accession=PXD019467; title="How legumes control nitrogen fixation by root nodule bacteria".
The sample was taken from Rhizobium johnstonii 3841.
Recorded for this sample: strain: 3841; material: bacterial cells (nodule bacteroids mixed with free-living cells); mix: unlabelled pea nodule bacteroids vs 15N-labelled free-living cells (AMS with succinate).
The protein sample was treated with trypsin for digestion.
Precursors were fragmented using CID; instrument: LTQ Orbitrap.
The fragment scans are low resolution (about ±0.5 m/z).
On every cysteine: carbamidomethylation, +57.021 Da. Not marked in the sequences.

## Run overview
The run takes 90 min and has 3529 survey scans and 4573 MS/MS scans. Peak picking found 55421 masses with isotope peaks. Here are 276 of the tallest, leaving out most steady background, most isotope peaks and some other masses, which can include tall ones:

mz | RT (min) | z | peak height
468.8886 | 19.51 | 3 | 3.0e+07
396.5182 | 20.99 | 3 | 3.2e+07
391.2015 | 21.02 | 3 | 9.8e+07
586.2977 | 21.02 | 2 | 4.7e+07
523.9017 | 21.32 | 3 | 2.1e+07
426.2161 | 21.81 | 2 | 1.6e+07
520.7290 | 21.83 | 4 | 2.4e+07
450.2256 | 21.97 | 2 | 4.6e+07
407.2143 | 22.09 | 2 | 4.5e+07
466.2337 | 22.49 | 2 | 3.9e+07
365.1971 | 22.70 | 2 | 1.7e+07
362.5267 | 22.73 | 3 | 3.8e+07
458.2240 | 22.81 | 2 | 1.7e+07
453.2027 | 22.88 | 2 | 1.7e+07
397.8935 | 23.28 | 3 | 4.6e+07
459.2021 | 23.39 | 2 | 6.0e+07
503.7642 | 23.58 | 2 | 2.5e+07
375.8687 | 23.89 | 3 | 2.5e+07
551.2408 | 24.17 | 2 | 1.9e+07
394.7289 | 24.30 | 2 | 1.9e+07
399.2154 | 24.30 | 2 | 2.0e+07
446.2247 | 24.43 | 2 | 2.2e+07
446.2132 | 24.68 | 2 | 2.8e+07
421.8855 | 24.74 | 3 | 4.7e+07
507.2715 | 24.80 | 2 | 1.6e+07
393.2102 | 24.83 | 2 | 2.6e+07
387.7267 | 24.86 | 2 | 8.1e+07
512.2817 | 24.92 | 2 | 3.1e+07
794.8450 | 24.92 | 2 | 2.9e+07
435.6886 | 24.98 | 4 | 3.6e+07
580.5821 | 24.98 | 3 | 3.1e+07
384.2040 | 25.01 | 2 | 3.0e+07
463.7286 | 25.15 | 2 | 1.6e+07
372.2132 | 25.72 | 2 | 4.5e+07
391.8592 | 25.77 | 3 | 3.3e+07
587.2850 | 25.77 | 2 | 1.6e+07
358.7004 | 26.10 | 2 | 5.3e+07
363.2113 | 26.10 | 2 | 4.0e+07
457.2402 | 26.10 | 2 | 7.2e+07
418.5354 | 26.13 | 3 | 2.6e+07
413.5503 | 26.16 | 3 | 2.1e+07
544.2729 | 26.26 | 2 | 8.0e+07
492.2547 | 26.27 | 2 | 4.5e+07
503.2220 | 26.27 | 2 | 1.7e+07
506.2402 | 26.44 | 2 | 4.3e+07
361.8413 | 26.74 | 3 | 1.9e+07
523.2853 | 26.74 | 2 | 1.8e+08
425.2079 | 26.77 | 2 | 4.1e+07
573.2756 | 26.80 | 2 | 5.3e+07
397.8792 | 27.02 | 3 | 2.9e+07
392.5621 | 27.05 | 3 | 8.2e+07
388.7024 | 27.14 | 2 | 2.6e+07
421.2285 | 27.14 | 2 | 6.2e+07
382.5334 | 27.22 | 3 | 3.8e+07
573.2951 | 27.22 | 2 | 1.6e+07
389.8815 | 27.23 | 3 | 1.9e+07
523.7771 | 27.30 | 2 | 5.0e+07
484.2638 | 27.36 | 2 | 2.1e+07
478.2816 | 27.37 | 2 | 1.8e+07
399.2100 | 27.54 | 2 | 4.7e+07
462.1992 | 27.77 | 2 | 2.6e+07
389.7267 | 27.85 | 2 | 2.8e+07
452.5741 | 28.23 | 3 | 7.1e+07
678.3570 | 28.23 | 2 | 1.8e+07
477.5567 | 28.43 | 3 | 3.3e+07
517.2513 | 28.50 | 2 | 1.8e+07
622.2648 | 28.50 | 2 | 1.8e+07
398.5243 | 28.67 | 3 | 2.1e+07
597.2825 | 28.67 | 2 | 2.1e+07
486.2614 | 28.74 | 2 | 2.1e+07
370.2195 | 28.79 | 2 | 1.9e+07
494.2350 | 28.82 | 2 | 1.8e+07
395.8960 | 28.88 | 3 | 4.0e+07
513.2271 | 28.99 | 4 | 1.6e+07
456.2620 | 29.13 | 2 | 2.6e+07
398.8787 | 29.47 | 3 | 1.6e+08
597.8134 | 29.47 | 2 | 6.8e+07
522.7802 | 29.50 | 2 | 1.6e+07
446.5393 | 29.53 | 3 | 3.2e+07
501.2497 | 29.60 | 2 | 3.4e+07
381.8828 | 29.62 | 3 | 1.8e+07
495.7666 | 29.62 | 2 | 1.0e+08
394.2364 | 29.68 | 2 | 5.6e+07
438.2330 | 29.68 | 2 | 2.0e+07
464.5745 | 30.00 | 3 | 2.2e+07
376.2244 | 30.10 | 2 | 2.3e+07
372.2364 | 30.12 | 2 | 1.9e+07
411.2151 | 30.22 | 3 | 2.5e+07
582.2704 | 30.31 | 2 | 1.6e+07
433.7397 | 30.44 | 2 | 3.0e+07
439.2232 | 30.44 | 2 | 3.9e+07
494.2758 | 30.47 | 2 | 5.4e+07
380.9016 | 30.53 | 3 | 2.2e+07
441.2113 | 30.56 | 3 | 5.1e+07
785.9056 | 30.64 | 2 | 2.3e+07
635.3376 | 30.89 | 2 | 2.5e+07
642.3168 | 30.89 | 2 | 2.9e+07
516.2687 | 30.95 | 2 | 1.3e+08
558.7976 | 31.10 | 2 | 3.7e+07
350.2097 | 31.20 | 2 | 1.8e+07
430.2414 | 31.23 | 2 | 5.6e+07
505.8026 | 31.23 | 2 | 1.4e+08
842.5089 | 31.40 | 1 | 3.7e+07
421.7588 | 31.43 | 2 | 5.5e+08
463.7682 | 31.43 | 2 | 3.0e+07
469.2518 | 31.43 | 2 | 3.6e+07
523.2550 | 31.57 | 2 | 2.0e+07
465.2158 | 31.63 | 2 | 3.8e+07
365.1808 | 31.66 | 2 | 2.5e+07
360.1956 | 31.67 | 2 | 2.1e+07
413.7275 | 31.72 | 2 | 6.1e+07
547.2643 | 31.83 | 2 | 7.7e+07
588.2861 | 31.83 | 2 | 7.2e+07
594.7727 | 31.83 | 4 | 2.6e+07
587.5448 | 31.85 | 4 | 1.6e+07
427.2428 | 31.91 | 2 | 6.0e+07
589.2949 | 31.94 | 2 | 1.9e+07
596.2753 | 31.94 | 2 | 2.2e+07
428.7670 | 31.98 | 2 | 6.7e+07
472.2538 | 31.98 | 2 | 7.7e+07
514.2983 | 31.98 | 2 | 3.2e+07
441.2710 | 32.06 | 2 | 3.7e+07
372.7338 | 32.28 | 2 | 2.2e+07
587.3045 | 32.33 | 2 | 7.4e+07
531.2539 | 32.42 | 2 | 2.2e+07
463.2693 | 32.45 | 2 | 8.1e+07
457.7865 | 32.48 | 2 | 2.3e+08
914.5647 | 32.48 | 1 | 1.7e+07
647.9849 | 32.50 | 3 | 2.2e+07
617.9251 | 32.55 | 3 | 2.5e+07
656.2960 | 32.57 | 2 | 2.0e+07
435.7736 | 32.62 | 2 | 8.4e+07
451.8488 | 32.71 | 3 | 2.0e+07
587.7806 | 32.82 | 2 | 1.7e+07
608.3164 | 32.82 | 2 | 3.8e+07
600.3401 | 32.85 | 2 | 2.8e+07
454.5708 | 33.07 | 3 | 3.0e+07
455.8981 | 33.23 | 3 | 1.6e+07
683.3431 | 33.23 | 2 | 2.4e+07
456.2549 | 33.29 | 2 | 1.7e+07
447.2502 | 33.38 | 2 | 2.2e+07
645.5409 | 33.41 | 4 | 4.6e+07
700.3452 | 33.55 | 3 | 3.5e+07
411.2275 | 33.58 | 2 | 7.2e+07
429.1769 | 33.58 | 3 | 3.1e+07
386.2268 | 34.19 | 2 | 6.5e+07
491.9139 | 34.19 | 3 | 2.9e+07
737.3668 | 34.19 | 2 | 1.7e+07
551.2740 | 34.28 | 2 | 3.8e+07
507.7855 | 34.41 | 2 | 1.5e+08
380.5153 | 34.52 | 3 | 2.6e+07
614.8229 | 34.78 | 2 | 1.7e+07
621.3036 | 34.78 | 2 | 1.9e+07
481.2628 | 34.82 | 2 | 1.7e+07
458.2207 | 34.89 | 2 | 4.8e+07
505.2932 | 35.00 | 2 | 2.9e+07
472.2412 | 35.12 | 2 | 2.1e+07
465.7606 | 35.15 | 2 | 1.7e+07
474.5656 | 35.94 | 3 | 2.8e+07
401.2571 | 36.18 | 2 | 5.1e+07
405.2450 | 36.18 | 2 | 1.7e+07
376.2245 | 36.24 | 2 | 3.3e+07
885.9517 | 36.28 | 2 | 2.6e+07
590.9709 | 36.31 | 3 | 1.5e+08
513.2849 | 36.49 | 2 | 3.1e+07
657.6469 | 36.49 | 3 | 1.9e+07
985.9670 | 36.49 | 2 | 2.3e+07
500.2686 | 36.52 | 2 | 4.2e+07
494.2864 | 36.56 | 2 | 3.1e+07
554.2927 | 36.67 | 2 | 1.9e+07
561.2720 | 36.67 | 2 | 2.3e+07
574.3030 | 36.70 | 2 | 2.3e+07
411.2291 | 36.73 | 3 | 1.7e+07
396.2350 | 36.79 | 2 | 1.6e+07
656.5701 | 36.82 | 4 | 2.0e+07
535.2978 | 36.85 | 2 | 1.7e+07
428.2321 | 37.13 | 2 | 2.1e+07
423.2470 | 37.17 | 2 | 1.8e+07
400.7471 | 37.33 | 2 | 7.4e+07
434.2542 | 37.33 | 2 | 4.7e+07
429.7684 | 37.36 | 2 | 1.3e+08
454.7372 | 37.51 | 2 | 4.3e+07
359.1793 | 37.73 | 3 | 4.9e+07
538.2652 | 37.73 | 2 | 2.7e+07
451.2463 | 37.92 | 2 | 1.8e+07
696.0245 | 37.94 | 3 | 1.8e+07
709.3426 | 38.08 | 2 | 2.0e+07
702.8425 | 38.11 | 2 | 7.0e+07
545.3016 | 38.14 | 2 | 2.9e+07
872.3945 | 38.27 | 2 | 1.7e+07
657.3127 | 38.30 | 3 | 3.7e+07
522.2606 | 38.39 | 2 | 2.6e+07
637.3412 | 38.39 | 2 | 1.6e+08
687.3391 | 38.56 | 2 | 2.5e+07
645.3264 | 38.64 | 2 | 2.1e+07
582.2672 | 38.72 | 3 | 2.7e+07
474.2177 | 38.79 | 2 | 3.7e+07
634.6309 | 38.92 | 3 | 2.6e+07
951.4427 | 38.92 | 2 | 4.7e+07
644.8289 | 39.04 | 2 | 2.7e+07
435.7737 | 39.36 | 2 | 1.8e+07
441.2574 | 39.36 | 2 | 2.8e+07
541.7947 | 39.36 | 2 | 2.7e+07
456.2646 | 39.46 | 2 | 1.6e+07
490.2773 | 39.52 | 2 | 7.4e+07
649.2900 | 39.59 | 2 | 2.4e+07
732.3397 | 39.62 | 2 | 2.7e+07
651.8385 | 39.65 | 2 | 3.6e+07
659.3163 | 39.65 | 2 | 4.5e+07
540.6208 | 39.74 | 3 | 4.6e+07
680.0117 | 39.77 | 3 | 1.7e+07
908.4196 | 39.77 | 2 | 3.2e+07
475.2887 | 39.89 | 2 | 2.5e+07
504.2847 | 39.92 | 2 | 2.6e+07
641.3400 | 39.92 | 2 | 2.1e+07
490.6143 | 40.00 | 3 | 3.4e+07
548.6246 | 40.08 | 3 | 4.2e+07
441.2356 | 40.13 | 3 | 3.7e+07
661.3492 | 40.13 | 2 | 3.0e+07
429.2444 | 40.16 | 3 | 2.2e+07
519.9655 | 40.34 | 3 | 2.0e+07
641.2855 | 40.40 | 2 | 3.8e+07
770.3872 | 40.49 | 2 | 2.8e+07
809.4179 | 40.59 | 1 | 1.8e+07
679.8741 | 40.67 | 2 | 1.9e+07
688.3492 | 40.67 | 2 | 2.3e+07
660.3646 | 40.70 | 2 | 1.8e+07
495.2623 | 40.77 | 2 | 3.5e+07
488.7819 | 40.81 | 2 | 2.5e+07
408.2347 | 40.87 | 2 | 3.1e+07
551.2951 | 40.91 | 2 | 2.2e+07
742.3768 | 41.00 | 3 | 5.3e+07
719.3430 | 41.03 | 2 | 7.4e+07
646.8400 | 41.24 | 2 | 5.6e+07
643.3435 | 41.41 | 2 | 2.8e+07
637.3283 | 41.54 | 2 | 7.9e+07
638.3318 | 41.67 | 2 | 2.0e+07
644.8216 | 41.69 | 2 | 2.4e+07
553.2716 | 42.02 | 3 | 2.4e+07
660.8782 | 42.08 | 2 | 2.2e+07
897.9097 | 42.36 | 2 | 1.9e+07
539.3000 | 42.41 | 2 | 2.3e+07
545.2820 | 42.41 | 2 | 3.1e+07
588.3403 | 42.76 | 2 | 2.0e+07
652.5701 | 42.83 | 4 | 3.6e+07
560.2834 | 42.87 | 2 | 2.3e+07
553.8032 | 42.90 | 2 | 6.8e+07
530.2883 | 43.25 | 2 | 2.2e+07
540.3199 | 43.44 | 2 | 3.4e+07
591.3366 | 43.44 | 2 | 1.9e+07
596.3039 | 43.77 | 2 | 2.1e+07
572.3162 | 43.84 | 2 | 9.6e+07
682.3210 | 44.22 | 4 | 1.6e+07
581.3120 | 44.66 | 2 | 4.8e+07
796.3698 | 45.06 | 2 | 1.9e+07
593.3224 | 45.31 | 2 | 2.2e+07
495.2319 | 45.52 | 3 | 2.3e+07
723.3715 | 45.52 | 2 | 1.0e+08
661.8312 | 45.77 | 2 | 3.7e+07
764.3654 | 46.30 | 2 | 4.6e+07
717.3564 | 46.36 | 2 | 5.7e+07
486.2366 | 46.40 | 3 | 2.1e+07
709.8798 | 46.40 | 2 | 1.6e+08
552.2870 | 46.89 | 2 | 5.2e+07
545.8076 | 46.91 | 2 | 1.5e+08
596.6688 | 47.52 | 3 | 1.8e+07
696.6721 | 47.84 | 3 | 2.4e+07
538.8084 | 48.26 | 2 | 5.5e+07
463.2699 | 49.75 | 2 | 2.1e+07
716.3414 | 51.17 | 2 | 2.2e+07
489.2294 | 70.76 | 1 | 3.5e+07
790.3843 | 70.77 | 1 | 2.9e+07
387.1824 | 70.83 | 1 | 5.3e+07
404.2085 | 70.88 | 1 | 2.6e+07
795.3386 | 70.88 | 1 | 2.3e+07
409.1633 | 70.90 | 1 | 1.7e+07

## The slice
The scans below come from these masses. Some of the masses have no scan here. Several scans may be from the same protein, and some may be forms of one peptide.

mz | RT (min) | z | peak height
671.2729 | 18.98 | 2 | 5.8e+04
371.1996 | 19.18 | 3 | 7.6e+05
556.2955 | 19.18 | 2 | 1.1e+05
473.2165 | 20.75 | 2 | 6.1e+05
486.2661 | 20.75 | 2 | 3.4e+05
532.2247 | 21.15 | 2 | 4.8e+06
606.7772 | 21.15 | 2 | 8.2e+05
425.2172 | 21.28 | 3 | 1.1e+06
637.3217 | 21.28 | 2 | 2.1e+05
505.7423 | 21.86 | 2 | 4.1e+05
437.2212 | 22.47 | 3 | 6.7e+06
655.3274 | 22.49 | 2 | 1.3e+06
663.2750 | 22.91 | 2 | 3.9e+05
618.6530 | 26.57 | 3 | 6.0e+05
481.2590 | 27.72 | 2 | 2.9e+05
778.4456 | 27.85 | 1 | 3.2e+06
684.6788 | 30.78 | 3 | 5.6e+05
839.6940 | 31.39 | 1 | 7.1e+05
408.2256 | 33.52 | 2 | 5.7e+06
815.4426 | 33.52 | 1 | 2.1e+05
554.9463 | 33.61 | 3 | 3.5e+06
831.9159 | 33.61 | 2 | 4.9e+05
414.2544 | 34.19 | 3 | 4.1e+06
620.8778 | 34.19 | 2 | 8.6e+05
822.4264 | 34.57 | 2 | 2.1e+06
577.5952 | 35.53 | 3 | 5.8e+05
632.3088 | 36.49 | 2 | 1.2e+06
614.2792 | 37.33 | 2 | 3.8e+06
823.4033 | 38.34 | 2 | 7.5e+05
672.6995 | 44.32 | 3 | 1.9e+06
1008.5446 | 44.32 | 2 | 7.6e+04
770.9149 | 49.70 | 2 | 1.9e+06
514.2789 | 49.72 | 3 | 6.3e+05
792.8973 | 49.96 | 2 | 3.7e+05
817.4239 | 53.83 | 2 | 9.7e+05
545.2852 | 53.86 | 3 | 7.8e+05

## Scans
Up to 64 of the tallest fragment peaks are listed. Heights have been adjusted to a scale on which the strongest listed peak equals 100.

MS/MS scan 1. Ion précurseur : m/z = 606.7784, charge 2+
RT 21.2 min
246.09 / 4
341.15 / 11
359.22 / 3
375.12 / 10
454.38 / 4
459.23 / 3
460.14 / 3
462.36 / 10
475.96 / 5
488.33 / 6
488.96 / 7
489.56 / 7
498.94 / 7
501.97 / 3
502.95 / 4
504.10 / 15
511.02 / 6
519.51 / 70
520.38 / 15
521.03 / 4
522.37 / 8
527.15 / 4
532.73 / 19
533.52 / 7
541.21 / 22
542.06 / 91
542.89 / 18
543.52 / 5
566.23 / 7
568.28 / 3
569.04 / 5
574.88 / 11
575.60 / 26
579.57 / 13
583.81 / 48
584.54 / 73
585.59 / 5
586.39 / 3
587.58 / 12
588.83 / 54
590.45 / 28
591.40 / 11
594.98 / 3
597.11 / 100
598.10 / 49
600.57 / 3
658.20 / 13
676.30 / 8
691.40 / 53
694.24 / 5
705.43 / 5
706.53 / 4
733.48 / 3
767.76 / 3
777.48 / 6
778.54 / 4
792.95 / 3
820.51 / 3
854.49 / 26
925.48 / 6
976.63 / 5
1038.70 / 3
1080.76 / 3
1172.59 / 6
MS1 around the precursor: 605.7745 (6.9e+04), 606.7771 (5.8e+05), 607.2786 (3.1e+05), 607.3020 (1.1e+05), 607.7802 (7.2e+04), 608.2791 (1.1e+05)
Fragment matches:
375.12 y3 +EAR
462.36 y4 +S
519.51 y5 +G
590.45 y6 +A
691.40 y7 +T
854.49 y8 +Y
925.48 y9 +A
498.94 y10^2+ +A
359.22 b4
522.37 b5 +Y
341.15 b4-18
733.48 b8-18
820.51 b9-18
520.38 y5 iso1
591.40 y6 iso1
Top candidate: ESAAYTAGSEAR (99%)
From: Amidohydrolase (RL4288, Q1MBA7)

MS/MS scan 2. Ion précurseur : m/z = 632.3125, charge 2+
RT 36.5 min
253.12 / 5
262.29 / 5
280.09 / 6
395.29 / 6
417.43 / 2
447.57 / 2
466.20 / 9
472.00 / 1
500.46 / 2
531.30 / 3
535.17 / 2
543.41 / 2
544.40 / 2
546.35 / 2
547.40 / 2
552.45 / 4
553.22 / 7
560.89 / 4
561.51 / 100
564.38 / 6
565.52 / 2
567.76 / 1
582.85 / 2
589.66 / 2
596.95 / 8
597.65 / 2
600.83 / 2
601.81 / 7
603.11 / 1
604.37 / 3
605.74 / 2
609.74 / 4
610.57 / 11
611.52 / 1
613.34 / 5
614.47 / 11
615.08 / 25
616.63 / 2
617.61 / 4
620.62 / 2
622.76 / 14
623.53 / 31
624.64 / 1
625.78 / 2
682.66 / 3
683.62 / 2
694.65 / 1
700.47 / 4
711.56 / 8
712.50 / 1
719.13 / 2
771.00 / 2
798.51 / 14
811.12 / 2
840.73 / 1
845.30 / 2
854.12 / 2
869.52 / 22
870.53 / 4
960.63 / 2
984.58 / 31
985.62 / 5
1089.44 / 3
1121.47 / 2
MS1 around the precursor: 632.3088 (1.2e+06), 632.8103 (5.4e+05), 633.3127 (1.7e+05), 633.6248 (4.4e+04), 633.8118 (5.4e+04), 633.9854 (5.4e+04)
Fragment matches:
417.43 y3 +LER
564.38 y4 +F
711.56 y5 +F
798.51 y6 +S
869.52 y7 +A
984.58 y8 +D
561.51 y9^2+ +H
596.95 y10^2+ +A
280.09 b3 +AAH
395.29 b4 +D
466.20 b5 +A
553.22 b6 +S
700.47 b7 +F
1089.44 b10 +FLE
262.29 b3-18
623.53 prec-18^2+
565.52 y4 iso1
712.50 y5 iso1
870.53 y7 iso1
985.62 y8 iso1
Top candidate: AAHDASFFLER (99%)
From: UspA domain-containing protein (pRL90031, Q1M8K5)

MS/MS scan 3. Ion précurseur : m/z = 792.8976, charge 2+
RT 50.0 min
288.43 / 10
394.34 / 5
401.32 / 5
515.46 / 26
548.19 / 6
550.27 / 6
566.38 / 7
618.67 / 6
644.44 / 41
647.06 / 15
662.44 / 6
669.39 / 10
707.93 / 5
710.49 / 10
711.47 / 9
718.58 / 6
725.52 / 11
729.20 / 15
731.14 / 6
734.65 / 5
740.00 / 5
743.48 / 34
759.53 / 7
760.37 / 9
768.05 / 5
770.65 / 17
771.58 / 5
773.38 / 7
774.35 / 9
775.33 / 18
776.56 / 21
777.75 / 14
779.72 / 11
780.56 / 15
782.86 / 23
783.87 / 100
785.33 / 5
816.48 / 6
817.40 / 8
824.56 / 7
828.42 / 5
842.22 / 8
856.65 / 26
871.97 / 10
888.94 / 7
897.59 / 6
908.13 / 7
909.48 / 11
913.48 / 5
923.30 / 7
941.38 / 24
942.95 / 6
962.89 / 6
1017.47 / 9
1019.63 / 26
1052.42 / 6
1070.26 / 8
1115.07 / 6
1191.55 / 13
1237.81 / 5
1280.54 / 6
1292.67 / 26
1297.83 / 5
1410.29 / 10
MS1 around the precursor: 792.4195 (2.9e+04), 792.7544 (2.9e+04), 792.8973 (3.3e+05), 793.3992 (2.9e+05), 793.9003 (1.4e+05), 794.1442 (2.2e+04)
Fragment matches:
288.43 y2 +LR
401.32 y3 +L
515.46 y4 +N
644.44 y5 +E
743.48 y6 +V
856.65 y7 +L
1019.63 y8 +Y
1191.55 y10 +GD
1292.67 y11 +T
647.06 y11^2+
394.34 b3 +YET
566.38 b5 +GD
729.20 b6 +Y
842.22 b7 +L
941.38 b8 +V
1070.26 b9 +E
1297.83 b11 +NL
725.52 y6-18
548.19 b5-18
824.56 b7-18
923.30 b8-18
1052.42 b9-18
1280.54 b11-17
913.48 a8
783.87 prec-18^2+
Top candidate: YETGDYLVENLLR (99%)
From: UspA domain-containing protein (pRL90031, Q1M8K5)

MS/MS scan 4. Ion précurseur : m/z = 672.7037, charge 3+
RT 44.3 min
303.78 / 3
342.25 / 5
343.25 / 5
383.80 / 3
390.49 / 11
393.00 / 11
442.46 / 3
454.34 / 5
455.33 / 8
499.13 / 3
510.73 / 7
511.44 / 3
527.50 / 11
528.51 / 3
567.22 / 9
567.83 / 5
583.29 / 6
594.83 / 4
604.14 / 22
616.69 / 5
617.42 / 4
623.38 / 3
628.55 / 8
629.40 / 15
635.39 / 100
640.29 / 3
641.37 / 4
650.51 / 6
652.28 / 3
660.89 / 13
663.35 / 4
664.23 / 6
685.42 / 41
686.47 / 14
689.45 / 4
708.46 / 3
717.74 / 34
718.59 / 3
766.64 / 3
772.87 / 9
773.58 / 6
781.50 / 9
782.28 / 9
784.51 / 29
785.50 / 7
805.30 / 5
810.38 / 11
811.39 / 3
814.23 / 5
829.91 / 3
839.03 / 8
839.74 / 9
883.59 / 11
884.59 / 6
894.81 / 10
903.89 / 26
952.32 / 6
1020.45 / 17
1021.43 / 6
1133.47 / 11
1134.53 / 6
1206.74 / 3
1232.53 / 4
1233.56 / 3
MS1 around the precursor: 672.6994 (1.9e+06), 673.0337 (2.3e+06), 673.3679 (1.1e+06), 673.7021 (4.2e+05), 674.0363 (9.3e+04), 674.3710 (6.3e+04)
Fragment matches:
390.49 y4
527.50 y5 +H
628.55 y6 +T
685.42 y7 +G
784.51 y8 +V
393.00 y8^2+
883.59 y9 +V
499.13 y10^2+ +L
1206.74 y12 +PL
604.14 y12^2+
660.89 y13^2+ +L
717.74 y15^2+ +GG
781.50 y16^2+ +Q
839.03 y17^2+ +D
903.89 y18^2+ +E
952.32 y19^2+ +P
635.39 y19^3+
455.33 b4
583.29 b5 +Q
640.29 b6 +G
810.38 b8 +GL
1020.45 b10 +PL
1133.47 b11 +L
567.22 b11^2+
814.23 b16^2+
894.81 y18-18^2+
623.38 b6-17
528.51 y5 iso1
686.47 y7 iso1
785.50 y8 iso1
811.39 b8 iso1
884.59 y9 iso1
1021.43 b10 iso1
1134.53 b11 iso1
Top candidate: LPEDQGGLPLLVVGTHGTGR (99%)
From: Putative glutamine amidotransferase domain-containing protein (pRL90221, Q1M963)

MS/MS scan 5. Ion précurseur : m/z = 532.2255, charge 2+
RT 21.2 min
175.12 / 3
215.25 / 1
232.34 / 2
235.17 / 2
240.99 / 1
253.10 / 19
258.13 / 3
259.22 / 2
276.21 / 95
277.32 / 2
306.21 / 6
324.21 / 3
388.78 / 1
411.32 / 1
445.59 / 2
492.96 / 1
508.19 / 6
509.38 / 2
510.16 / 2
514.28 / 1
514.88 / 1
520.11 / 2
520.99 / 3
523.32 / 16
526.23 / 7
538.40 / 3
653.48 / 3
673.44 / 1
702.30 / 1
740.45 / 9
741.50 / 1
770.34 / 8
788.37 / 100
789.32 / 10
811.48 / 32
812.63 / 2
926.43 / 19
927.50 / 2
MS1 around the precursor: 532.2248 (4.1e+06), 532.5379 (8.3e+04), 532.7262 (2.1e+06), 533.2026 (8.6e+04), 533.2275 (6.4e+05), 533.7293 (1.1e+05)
Fragment matches:
175.12 y1 +R
276.21 y2 +T
538.40 y4 +FD
653.48 y5 +D
740.45 y6 +S
811.48 y7 +A
926.43 y8 +D
253.10 b2 +HD
324.21 b3 +A
526.23 b5 +SD
788.37 b7 +FD
258.13 y2-18
235.17 b2-18
306.21 b3-18
508.19 b5-18
770.34 b7-18
523.32 prec-18^2+
509.38 b5-18 iso1
741.50 y6 iso1
789.32 b7 iso1
812.63 y7 iso1
927.50 y8 iso1
Top candidate: HDASDFDTR (99%)
From: Glutathione S-transferase (pRL90186, Q1M924)

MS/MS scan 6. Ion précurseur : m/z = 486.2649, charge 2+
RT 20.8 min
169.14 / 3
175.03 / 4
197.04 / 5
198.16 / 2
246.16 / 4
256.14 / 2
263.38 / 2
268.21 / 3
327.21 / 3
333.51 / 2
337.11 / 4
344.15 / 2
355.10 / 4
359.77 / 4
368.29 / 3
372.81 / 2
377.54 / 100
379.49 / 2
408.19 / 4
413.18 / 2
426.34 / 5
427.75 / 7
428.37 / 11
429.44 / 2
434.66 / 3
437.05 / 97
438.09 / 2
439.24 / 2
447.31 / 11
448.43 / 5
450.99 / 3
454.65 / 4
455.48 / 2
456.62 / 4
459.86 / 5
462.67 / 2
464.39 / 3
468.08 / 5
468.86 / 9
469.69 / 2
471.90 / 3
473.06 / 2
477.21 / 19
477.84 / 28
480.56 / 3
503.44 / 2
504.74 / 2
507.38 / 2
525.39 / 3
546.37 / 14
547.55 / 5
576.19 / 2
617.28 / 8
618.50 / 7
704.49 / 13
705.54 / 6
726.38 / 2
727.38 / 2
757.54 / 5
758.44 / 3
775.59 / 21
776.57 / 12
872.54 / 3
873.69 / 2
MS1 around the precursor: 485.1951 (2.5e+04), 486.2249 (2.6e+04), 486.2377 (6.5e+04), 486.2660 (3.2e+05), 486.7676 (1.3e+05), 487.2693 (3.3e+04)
Fragment matches:
246.16 y2 +AR
447.31 y4 +NS
546.37 y5 +V
617.28 y6 +A
704.49 y7 +S
775.59 y8 +A
872.54 y9 +P
437.05 y9^2+
268.21 b3 +VPA
426.34 b5 +SA
525.39 b6 +V
726.38 b8 +NS
757.54 y8-18
337.11 b4-18
507.38 b6-18
169.14 a2
327.21 a4
477.21 prec-18^2+
547.55 y5 iso1
705.54 y7 iso1
776.57 y8 iso1
873.69 y9 iso1
Top candidate: VPASAVNSAR (99%)
From: Glucosamine--fructose-6-phosphate aminotransferase [isomerizing] (pRL120250, Q1M4K9)

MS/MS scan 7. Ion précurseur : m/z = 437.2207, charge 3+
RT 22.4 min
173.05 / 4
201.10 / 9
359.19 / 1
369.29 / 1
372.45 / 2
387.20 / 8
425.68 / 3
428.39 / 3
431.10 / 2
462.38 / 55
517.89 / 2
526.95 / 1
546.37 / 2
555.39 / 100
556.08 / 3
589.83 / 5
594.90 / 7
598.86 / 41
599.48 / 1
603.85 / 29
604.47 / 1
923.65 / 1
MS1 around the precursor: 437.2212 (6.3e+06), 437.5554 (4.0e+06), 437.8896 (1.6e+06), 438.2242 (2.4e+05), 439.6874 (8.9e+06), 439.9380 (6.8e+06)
Fragment matches:
462.38 y8^2+
555.39 y10^2+ +GE
598.86 y11^2+ +S
201.10 b2 +LS
387.20 b4 +GE
589.83 y11-18^2+
173.05 a2
Top candidate: LSGEPSGQLHER (90%)
From: Glutathione S-transferase (pRL90186, Q1M924)

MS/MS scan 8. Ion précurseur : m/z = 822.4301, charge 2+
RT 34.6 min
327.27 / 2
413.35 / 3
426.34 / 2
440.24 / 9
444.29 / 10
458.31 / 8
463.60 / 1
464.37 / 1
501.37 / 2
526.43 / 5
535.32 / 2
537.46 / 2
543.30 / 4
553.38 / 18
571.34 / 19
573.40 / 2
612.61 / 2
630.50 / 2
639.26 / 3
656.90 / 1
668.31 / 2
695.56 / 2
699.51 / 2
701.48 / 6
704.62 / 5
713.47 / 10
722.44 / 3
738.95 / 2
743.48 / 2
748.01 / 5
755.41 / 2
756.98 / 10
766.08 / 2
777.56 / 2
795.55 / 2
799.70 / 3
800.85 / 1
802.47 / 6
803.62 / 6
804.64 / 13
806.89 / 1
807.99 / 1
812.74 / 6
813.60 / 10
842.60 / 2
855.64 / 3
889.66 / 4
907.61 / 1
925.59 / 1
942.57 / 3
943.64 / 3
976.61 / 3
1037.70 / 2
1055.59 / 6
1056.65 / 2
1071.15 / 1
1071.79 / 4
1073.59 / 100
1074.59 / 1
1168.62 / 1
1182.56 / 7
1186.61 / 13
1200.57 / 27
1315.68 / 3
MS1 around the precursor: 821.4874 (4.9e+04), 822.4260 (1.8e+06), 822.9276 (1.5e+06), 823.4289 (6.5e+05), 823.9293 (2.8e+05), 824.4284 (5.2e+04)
Fragment matches:
444.29 y4
701.48 y6 +KE
802.47 y7 +T
889.66 y8 +S
976.61 y9 +S
1073.59 y10 +P
1186.61 y11 +L
1315.68 y12 +E
722.44 y14^2+ +GA
458.31 b5
571.34 b6 +L
842.60 b9 +PSS
1071.79 b11 +TK
1200.57 b12 +E
426.34 y4-18
1055.59 y10-18
440.24 b5-18
553.38 b6-18
1182.56 b12-18
543.30 a6
713.47 b14^2+ or y14-18^2+
756.98 b15^2+ or y15-18^2+
813.60 prec-18^2+
1074.59 y10 iso1
Top candidate: LSGAELPSSTKEPQSL (99%)
From: L-threonate dehydrogenase (pRL120616, Q1M3J8)

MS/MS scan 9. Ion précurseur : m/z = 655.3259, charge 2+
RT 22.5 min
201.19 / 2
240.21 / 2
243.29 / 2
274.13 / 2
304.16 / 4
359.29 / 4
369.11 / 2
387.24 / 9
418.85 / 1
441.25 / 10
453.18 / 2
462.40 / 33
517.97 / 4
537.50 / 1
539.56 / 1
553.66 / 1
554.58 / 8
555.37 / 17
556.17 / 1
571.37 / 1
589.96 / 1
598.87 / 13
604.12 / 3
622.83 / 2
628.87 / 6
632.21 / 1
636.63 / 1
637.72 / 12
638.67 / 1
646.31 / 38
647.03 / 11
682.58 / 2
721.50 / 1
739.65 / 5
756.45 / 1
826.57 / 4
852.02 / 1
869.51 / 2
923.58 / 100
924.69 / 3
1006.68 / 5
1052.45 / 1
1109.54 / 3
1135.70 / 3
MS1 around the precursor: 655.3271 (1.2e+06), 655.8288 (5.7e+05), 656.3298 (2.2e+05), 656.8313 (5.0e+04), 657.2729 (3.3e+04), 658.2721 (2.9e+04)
The same neutral mass as scan 7, at another charge and at about the same time. Recurring here: that scan's b4, y8^2+, y10^2+ and y11^2+.
Fragment matches:
304.16 y2 +ER
441.25 y3 +H
554.58 y4 +L
682.58 y5 +Q
739.65 y6 +G
826.57 y7 +S
923.58 y8 +P
462.40 y8^2+
1109.54 y10 +GE
555.37 y10^2+
598.87 y11^2+ +S
387.24 b4
571.37 b6 +PS
756.45 b8 +GQ
869.51 b9 +L
1006.68 b10 +H
1135.70 b11 +E
517.97 y9-18^2+
369.11 b4-18
359.29 a4
646.31 prec-18^2+
924.69 y8 iso1
Top candidate: LSGEPSGQLHER (99%)
From: Glutathione S-transferase (pRL90186, Q1M924)

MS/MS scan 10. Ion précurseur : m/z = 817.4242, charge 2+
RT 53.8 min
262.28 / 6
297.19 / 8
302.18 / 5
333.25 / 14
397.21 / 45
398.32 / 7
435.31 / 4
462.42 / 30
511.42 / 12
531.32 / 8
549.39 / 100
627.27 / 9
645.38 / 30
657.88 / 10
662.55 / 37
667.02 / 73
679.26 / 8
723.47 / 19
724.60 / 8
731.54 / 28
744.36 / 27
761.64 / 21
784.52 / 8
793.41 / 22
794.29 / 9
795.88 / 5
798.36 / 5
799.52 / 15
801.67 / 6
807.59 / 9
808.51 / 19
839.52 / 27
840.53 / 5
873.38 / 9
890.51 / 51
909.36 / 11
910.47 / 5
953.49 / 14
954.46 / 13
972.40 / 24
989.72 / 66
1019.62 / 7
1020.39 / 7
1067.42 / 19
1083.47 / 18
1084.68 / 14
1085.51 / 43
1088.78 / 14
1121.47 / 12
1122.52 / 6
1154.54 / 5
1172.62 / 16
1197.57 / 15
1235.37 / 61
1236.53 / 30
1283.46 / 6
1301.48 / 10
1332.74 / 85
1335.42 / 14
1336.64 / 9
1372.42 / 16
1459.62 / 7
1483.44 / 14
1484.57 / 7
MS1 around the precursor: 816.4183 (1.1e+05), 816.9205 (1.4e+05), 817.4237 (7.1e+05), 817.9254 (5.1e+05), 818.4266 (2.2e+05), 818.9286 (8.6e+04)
Fragment matches:
262.28 y2 +SR
333.25 y3 +A
462.42 y4 +E
549.39 y5 +S
662.55 y6 +L
761.64 y7 +V
890.51 y8 +E
989.72 y9 +V
1088.78 y10 +V
1235.37 y11 +F
1332.74 y12 +P
667.02 y12^2+
731.54 y13^2+ +E
302.18 b3 +TAE
645.38 b6 +PFV
744.36 b7 +V
873.38 b8 +E
972.40 b9 +V
1085.51 b10 +L
1172.62 b11 +S
1301.48 b12 +E
1459.62 b14 +AS
531.32 y5-18
627.27 b6-18
1154.54 b11-18
808.51 prec-18^2+
1236.53 y11 iso1
Top candidate: TAEPFVVEVLSEASR (99%)
From: UspA domain-containing protein (pRL90031, Q1M8K5)

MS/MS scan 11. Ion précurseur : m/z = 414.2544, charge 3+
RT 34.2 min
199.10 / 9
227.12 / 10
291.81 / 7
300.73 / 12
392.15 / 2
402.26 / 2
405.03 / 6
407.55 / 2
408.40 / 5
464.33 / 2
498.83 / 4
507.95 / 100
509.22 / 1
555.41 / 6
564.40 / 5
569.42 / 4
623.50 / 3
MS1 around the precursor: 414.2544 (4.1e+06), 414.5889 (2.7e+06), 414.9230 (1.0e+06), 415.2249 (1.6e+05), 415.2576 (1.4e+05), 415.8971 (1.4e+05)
Fragment matches:
300.73 y5^2+
507.95 y9^2+
564.40 y10^2+ +L
227.12 b2 +LL
291.81 y5-18^2+
555.41 y10-18^2+
623.50 b6-18
199.10 a2
408.40 prec-18^3+
Top candidate: LLSVIDEKPVK (90%)
From: UspA domain-containing protein (pRL90031, Q1M8K5)

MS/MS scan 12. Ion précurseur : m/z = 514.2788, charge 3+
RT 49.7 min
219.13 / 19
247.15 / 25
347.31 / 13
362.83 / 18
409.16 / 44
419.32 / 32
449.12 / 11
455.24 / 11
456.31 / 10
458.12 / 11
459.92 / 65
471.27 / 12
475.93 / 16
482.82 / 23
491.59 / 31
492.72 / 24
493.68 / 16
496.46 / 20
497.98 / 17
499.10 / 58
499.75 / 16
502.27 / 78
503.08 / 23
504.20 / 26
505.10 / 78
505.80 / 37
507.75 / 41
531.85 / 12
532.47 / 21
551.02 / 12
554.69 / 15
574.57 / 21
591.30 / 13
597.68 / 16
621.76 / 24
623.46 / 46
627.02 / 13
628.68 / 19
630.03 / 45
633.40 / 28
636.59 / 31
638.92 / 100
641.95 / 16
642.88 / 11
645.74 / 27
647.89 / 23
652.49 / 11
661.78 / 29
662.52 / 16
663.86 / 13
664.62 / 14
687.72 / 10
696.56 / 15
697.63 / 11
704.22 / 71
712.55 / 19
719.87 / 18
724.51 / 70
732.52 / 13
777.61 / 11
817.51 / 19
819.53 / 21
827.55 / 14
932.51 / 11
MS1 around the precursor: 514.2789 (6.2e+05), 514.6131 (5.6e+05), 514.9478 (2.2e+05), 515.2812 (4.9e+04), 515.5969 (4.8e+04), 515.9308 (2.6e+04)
Fragment matches:
347.31 y3 +AEK
623.46 y5 +YL
724.51 y6 +T
362.83 y6^2+
419.32 y7^2+ +L
475.93 y8^2+ +I
647.89 y12^2+
247.15 b2 +VF
591.30 b6
704.22 b7 +I
817.51 b8 +L
409.16 b8^2+
459.92 b9^2+ +T
633.40 b12^2+ +YLA
219.13 a2
502.27 b5-18 or y9-18^2+
Top candidate: VFESGAILTYLAEK (99%)
From: Glutathione S-transferase (pRL90186, Q1M924)

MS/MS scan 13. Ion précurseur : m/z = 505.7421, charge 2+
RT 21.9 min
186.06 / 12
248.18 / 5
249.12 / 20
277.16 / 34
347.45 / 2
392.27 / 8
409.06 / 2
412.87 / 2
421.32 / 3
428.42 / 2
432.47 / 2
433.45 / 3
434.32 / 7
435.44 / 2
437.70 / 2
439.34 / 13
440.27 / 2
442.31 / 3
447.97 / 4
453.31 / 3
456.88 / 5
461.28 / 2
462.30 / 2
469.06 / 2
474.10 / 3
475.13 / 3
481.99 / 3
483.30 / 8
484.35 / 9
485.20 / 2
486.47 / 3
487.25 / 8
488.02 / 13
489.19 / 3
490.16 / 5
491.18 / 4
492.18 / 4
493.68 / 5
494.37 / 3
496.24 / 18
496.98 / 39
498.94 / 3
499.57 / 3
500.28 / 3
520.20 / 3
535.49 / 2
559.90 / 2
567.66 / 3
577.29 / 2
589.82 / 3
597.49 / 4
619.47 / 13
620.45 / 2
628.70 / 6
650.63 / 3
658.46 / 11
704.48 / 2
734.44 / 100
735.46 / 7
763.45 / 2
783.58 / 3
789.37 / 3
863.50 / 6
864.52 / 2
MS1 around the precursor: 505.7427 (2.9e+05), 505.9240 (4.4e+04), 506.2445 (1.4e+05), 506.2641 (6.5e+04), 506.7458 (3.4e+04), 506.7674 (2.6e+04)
Fragment matches:
248.18 y2 +TK
434.32 y4 +SV
619.47 y6 +GQ
734.44 y7 +D
863.50 y8 +E
277.16 b2 +FE
392.27 b3 +D
577.29 b5 +GQ
763.45 b7 +SV
249.12 a2
496.98 prec-18^2+
435.44 y4 iso1
620.45 y6 iso1
Top candidate: FEDGQSVTK (99%)
From: Aconitate hydratase (acnA, Q1MAL8)

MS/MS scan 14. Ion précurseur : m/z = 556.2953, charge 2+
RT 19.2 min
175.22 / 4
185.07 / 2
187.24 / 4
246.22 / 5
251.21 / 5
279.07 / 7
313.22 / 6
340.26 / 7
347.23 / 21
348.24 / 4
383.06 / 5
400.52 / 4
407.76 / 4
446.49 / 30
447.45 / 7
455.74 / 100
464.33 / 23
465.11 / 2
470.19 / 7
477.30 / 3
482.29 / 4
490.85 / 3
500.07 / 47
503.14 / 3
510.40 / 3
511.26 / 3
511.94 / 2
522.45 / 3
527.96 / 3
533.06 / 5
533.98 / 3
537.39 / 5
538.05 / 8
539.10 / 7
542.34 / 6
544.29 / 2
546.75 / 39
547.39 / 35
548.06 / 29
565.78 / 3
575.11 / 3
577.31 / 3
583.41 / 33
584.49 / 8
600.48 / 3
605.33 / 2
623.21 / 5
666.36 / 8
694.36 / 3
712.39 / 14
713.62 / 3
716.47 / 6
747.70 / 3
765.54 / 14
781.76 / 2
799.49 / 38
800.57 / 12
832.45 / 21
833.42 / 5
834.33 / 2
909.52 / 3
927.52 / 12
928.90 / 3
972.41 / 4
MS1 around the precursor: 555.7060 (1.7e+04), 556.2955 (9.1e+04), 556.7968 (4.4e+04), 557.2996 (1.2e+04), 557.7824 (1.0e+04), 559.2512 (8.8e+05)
Fragment matches:
175.22 y1 +R
246.22 y2 +A
347.23 y3 +T
446.49 y4 +V
583.41 y5 +H
712.39 y6 +E
799.49 y7 +S
927.52 y8 +Q
464.33 y8^2+
500.07 y9^2+ +A
313.22 b3 +IAQ
666.36 b6 +SEH
765.54 b7 +V
694.36 y6-18
511.26 b5-18
547.39 prec-18^2+
447.45 y4 iso1
584.49 y5 iso1
800.57 y7 iso1
Top candidate: IAQSEHVTAR (99%)
From: NAD kinase (nadK, Q1MIG0)

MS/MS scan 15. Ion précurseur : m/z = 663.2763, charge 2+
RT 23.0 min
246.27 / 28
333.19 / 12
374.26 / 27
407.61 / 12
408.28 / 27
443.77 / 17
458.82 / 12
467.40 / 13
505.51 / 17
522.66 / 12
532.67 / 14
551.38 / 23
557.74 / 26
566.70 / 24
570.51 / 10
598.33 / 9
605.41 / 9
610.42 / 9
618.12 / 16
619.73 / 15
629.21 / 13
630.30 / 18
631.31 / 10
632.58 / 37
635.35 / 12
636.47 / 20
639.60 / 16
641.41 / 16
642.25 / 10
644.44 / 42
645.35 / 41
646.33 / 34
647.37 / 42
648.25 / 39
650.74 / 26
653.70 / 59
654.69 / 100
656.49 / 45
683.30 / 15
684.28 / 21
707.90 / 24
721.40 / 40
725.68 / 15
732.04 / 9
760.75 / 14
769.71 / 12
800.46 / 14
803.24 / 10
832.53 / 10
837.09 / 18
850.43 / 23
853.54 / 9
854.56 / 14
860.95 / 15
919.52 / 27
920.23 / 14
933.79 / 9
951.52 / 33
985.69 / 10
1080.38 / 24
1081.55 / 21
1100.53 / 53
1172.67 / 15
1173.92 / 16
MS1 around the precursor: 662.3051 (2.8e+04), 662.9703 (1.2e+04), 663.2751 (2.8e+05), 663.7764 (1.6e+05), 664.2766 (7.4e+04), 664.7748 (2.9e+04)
Fragment matches:
374.26 y3 +QAR
505.51 y4 +M
721.40 y6 +SE
850.43 y7 +E
951.52 y8 +T
605.41 b5
803.24 b7-18
246.27 y2 or b2
1080.38 b9 or y9
654.69 prec-18^2+
Top candidate: MNETESEMQAR (99%)
From: Acetylglutamate kinase (argB, Q1MM66)

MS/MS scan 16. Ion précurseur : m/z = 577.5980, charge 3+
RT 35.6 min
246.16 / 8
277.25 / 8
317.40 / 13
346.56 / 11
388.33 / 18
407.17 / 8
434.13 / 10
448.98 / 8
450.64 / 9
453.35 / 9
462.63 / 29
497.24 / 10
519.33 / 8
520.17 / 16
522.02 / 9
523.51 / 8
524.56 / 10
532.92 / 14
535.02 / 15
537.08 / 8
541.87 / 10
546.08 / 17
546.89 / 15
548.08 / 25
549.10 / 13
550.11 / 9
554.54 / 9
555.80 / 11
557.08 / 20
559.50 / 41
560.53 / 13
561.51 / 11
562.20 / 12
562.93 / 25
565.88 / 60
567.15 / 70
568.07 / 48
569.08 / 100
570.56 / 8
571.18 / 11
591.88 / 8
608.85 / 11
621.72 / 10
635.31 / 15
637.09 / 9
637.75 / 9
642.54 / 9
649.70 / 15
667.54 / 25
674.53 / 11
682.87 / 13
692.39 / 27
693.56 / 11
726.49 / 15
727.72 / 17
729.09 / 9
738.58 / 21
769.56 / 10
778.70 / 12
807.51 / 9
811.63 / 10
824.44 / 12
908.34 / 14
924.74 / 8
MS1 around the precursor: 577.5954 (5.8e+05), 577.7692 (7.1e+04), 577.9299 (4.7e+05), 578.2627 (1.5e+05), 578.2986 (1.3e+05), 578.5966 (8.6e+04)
Fragment matches:
246.16 y2 +AR
317.40 y3 +A
388.33 y4 +A
635.31 y6 +SC
692.39 y7 +G
807.51 y8 +D
497.24 y9^2+ +W
532.92 y10^2+ +A
667.54 b6
738.58 b7 +A
924.74 b8 +W
693.56 y7 iso1
Top candidate: MDHVAIAWDGSCAAAR (99%)
From: UspA domain-containing protein (pRL90031, Q1M8K5)

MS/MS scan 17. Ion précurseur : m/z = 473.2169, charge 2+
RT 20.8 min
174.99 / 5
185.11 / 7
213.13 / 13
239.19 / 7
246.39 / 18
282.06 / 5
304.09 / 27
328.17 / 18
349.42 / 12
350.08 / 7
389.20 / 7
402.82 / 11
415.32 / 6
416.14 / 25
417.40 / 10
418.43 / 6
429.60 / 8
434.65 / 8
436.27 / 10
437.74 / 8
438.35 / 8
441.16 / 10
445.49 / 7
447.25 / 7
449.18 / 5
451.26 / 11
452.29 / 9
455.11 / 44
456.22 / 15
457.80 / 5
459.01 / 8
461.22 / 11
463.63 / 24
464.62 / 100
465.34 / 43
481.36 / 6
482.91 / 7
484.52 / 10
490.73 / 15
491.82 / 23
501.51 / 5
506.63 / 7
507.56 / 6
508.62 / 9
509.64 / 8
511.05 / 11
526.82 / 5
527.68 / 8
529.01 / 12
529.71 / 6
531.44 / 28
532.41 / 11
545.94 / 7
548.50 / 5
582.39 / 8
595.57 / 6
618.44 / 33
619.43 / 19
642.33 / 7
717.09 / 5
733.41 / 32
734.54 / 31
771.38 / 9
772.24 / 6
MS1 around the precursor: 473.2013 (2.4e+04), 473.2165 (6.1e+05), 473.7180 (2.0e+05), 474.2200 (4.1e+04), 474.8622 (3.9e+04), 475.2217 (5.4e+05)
Fragment matches:
304.09 y2 +ER
417.40 y3 +I
531.44 y4 +N
618.44 y5 +S
733.41 y6 +D
213.13 b2 +DP
328.17 b3 +D
415.32 b4 +S
642.33 b6 +NI
771.38 b7 +E
185.11 a2
464.62 prec-18^2+
532.41 y4 iso1
Top candidate: DPDSNIER (99%)
From: Acetylglutamate kinase (argB, Q1MM66)

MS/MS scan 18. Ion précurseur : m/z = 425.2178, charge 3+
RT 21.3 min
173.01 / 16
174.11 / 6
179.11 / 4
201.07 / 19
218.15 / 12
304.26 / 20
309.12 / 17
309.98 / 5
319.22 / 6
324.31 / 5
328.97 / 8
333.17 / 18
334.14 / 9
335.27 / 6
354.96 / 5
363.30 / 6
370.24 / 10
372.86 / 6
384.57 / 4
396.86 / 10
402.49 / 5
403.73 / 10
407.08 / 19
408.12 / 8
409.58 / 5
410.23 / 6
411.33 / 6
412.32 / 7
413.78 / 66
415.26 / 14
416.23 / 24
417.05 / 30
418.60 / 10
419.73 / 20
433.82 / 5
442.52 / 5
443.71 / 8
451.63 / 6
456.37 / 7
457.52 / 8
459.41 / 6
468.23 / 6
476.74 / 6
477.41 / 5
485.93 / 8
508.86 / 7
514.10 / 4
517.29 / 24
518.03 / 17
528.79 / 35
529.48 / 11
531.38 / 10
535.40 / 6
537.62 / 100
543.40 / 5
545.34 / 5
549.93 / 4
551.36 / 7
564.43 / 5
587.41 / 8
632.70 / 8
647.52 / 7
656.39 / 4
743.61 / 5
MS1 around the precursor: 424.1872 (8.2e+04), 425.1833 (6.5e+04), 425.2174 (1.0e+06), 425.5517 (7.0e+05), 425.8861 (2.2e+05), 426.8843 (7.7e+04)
Compared with scan 17, the neutral mass is about 328.21 Da heavier. Shared peaks include scan 17's y2, y3 and y4. Moved by the same mass: that scan's b3 to 656.39 (b6 here).
Fragment matches:
304.26 y2 +ER
417.05 y3 +I
531.38 y4 +N
537.62 y9^2+
201.07 b2 +TV
656.39 b6
485.93 b9^2+ +SNI
173.01 a2
Top candidate: TVKDPDSNIER (99%)
From: Acetylglutamate kinase (argB, Q1MM66)

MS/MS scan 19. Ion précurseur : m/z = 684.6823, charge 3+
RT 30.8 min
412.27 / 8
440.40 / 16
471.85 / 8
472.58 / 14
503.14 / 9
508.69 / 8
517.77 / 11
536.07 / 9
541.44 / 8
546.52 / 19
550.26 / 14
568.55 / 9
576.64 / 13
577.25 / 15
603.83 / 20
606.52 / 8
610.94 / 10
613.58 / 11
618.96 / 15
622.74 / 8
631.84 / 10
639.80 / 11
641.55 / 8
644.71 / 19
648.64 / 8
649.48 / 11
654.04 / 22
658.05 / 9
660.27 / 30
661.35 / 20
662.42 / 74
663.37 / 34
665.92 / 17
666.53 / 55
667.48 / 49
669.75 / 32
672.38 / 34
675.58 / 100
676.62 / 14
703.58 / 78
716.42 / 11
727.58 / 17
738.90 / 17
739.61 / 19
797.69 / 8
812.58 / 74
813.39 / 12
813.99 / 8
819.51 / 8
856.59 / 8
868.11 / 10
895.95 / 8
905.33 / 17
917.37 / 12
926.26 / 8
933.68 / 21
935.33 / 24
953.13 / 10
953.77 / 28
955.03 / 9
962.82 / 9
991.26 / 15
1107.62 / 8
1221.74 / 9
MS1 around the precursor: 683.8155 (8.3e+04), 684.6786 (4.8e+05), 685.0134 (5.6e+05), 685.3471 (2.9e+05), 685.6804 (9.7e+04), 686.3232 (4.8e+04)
Fragment matches:
935.33 y9
546.52 y10^2+ +R
660.27 y12^2+ +IN
440.40 y12^3+
703.58 y13^2+ +S
738.90 y14^2+ +A
812.58 y15^2+ +F
905.33 y17^2+ +GQ
933.68 y18^2+ +G
991.26 y19^2+ +N[Deamidated]
953.77 b19^2+
412.27 b5-17
Top candidate: AN[Deamidated]GGQFASINRPIAGPTHDK (80%); else ANGGQFASIN[Deamidated]RPIAGPTHDK (15%)
Positional isomers that this scan does not fully resolve.
From: Glutathione S-transferase (pRL90186, Q1M924)

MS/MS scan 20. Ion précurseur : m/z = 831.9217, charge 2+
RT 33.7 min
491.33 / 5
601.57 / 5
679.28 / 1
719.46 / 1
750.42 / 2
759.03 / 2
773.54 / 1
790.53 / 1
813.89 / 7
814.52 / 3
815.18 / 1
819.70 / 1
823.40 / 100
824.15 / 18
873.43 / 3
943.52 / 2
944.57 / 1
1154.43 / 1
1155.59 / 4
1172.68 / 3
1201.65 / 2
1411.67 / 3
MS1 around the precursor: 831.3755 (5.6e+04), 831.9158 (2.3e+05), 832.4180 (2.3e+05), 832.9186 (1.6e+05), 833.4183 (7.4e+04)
Fragment matches:
491.33 y5
719.46 y7 +LD
873.43 y9 +PG
1201.65 y12 +TAR
601.57 y12^2+
790.53 b7
944.57 b9 +PG
1172.68 b11 +LD
1155.59 b11-17
823.40 prec-18^2+
Top candidate: QAFDTARPGLDAMAAK (90%)
From: L-threonate dehydrogenase (pRL120616, Q1M3J8)

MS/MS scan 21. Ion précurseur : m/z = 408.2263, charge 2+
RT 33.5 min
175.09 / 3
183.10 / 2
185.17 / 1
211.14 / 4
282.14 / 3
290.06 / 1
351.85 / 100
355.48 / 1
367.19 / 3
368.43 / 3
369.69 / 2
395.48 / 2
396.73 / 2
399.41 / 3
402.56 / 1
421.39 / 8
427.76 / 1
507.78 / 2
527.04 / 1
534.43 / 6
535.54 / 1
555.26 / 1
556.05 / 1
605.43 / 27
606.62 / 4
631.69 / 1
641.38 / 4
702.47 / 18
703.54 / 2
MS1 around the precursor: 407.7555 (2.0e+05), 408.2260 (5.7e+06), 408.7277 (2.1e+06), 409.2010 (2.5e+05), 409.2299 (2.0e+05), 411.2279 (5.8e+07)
Fragment matches:
175.09 y1 +R
421.39 y3 +MD
534.43 y4 +L
605.43 y5 +A
702.47 y6 +P
351.85 y6^2+
211.14 b2 +IP
282.14 b3 +A
395.48 b4 +L
641.38 b6 +MD
399.41 prec-18^2+
535.54 y4 iso1
606.62 y5 iso1
703.54 y6 iso1
Top candidate: IPALMDR (99%)
From: Glutathione S-transferase (pRL90186, Q1M924)

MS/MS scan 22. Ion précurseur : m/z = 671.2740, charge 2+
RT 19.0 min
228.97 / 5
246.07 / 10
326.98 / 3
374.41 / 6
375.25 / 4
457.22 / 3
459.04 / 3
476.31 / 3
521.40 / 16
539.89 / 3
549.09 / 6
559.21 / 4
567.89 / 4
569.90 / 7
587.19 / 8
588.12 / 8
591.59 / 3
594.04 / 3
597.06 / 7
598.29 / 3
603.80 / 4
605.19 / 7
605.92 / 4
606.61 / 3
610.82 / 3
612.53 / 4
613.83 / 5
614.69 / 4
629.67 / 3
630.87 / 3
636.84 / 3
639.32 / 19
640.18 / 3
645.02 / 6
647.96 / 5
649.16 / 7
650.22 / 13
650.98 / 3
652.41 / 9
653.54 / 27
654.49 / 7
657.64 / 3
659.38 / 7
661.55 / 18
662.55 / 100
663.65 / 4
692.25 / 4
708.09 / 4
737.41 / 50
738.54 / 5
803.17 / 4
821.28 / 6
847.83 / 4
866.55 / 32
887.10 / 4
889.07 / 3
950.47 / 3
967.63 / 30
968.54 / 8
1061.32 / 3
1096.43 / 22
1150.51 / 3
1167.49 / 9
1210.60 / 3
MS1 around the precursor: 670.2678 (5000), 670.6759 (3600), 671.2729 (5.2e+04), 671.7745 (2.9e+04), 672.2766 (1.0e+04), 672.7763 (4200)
Compared with scan 15, the neutral mass is about 16.00 Da heavier. Recurring here: that scan's b5 and y3. Shifted by that mass: that scan's y4 to 521.40, y6 to 737.41, y7 to 866.55, y8 to 967.63.
Fragment matches:
374.41 y3 +QAR
521.40 y4 +M[Oxidation]
650.22 y5 +E
737.41 y6 +S
866.55 y7 +E
967.63 y8 +T
1210.60 y10 +NE
476.31 b4
605.19 b5 +E
692.25 b6 +S
821.28 b7 +E
1167.49 b10 +M[Oxidation]QA
459.04 b4-17
587.19 b5-18
803.17 b7-18
1150.51 b10-17
246.07 b2 or y2
1096.43 b9 or y9
662.55 prec-18^2+
738.54 y6 iso1
968.54 y8 iso1
Top candidate: MNETESEM[Oxidation]QAR (99%)
From: Acetylglutamate kinase (argB, Q1MM66)

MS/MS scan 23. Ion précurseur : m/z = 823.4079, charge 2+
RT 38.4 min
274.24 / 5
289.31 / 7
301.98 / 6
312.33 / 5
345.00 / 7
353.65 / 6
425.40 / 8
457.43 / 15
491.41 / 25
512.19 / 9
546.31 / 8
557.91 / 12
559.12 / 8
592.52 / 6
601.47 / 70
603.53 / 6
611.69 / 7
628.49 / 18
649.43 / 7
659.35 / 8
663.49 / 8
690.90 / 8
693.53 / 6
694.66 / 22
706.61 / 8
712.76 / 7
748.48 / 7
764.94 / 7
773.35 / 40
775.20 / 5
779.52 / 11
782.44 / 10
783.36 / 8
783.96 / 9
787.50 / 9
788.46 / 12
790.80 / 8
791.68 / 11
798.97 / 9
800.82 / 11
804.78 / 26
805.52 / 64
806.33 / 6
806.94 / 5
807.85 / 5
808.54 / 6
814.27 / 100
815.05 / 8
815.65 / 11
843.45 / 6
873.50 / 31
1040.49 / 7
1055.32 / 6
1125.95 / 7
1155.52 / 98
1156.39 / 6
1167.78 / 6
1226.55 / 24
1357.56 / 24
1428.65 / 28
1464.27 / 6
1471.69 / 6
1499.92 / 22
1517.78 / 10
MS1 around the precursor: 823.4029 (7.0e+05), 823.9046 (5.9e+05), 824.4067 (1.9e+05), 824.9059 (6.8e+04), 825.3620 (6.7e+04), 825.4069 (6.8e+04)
Relative to scan 20, this peptide measures about 17.03 Da lighter. Recurring here: scan 20's y5, y9 and y12^2+. Shifted by that mass: scan 20's b7 to 773.35, b11 to 1155.52.
Fragment matches:
289.31 y3 +AAK
491.41 y5 +AM
873.50 y9
601.47 y12^2+ +TAR
546.31 b5
773.35 b7 +AR
1040.49 b10 +PGL
1155.52 b11 +D
1226.55 b12 +A
1357.56 b13 +M
1428.65 b14 +A
1517.78 y15-17
1471.69 a15
814.27 prec-18^2+
1156.39 b11 iso1
Top candidate: [Gln->pyro-Glu]-QAFDTARPGLDAMAAK (99%)
From: L-threonate dehydrogenase (pRL120616, Q1M3J8)

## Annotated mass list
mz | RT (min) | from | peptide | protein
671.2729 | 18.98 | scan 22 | MNETESEM[Oxidation]QAR | argB
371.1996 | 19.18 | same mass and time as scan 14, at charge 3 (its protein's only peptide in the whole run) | IAQSEHVTAR | nadK (rests on one peptide)
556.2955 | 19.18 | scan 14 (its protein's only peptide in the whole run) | IAQSEHVTAR | nadK (rests on one peptide)
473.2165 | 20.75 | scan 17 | DPDSNIER | argB
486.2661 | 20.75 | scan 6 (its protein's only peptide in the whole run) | VPASAVNSAR | Glucosamine--fructose-6-phosphate aminotransferase [isomerizing] (Q1M4K9) (rests on one peptide)
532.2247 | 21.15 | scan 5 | HDASDFDTR | Glutathione S-transferase (Q1M924)
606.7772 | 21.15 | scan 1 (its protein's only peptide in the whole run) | ESAAYTAGSEAR | Amidohydrolase (Q1MBA7) (rests on one peptide)
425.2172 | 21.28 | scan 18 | TVKDPDSNIER | argB
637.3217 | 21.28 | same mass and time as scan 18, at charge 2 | TVKDPDSNIER | argB
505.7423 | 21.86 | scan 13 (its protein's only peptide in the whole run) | FEDGQSVTK | acnA (rests on one peptide)
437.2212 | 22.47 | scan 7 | LSGEPSGQLHER | Glutathione S-transferase (Q1M924)
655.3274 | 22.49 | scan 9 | LSGEPSGQLHER | Glutathione S-transferase (Q1M924)
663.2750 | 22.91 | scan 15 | MNETESEMQAR | argB
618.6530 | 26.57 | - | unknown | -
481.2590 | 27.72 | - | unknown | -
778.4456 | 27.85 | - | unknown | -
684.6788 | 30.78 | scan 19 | AN[Deamidated]GGQFASINRPIAGPTHDK (site uncertain) | Glutathione S-transferase (Q1M924)
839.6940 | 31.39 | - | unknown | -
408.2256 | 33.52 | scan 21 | IPALMDR | Glutathione S-transferase (Q1M924)
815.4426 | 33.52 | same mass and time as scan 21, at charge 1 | IPALMDR | Glutathione S-transferase (Q1M924)
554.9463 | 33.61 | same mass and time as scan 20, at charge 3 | QAFDTARPGLDAMAAK | L-threonate dehydrogenase (Q1M3J8)
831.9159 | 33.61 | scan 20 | QAFDTARPGLDAMAAK | L-threonate dehydrogenase (Q1M3J8)
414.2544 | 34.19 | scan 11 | LLSVIDEKPVK | UspA domain-containing protein (Q1M8K5)
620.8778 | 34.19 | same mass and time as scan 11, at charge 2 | LLSVIDEKPVK | UspA domain-containing protein (Q1M8K5)
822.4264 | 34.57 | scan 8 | LSGAELPSSTKEPQSL | L-threonate dehydrogenase (Q1M3J8)
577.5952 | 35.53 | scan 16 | MDHVAIAWDGSCAAAR | UspA domain-containing protein (Q1M8K5)
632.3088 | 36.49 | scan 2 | AAHDASFFLER | UspA domain-containing protein (Q1M8K5)
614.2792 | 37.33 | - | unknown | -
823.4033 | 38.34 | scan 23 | [Gln->pyro-Glu]-QAFDTARPGLDAMAAK | L-threonate dehydrogenase (Q1M3J8)
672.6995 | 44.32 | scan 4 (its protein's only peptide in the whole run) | LPEDQGGLPLLVVGTHGTGR | Putative glutamine amidotransferase domain-containing protein (Q1M963) (rests on one peptide)
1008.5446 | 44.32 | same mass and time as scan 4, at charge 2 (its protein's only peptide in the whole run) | LPEDQGGLPLLVVGTHGTGR | Putative glutamine amidotransferase domain-containing protein (Q1M963) (rests on one peptide)
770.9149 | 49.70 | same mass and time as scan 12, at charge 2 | VFESGAILTYLAEK | Glutathione S-transferase (Q1M924)
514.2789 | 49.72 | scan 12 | VFESGAILTYLAEK | Glutathione S-transferase (Q1M924)
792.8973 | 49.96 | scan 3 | YETGDYLVENLLR | UspA domain-containing protein (Q1M8K5)
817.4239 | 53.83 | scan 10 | TAEPFVVEVLSEASR | UspA domain-containing protein (Q1M8K5)
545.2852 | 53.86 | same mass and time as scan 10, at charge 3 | TAEPFVVEVLSEASR | UspA domain-containing protein (Q1M8K5)

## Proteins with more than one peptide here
- Scans 2, 3, 10, 11 and 16: 5 peptides of UspA domain-containing protein (pRL90031, Q1M8K5). These scans cover residues 148-162, 202-228 and 234-257 of its 324 residues.
- Scans 5, 7, 9, 12, 19 and 21: 5 peptides of Glutathione S-transferase (pRL90186, Q1M924). These scans cover residues 18-37, 102-108, 116-129 and 262-282 of its 291 residues.
- Scans 8, 20 and 23: 2 peptides of L-threonate dehydrogenase (pRL120616, Q1M3J8). These scans cover residues 152-167 and 299-314 of its 314 residues.
- Scans 15, 17, 18 and 22: 3 peptides of Acetylglutamate kinase (argB, Q1MM66). These scans cover residues 1-11 and 140-150 of its 295 residues.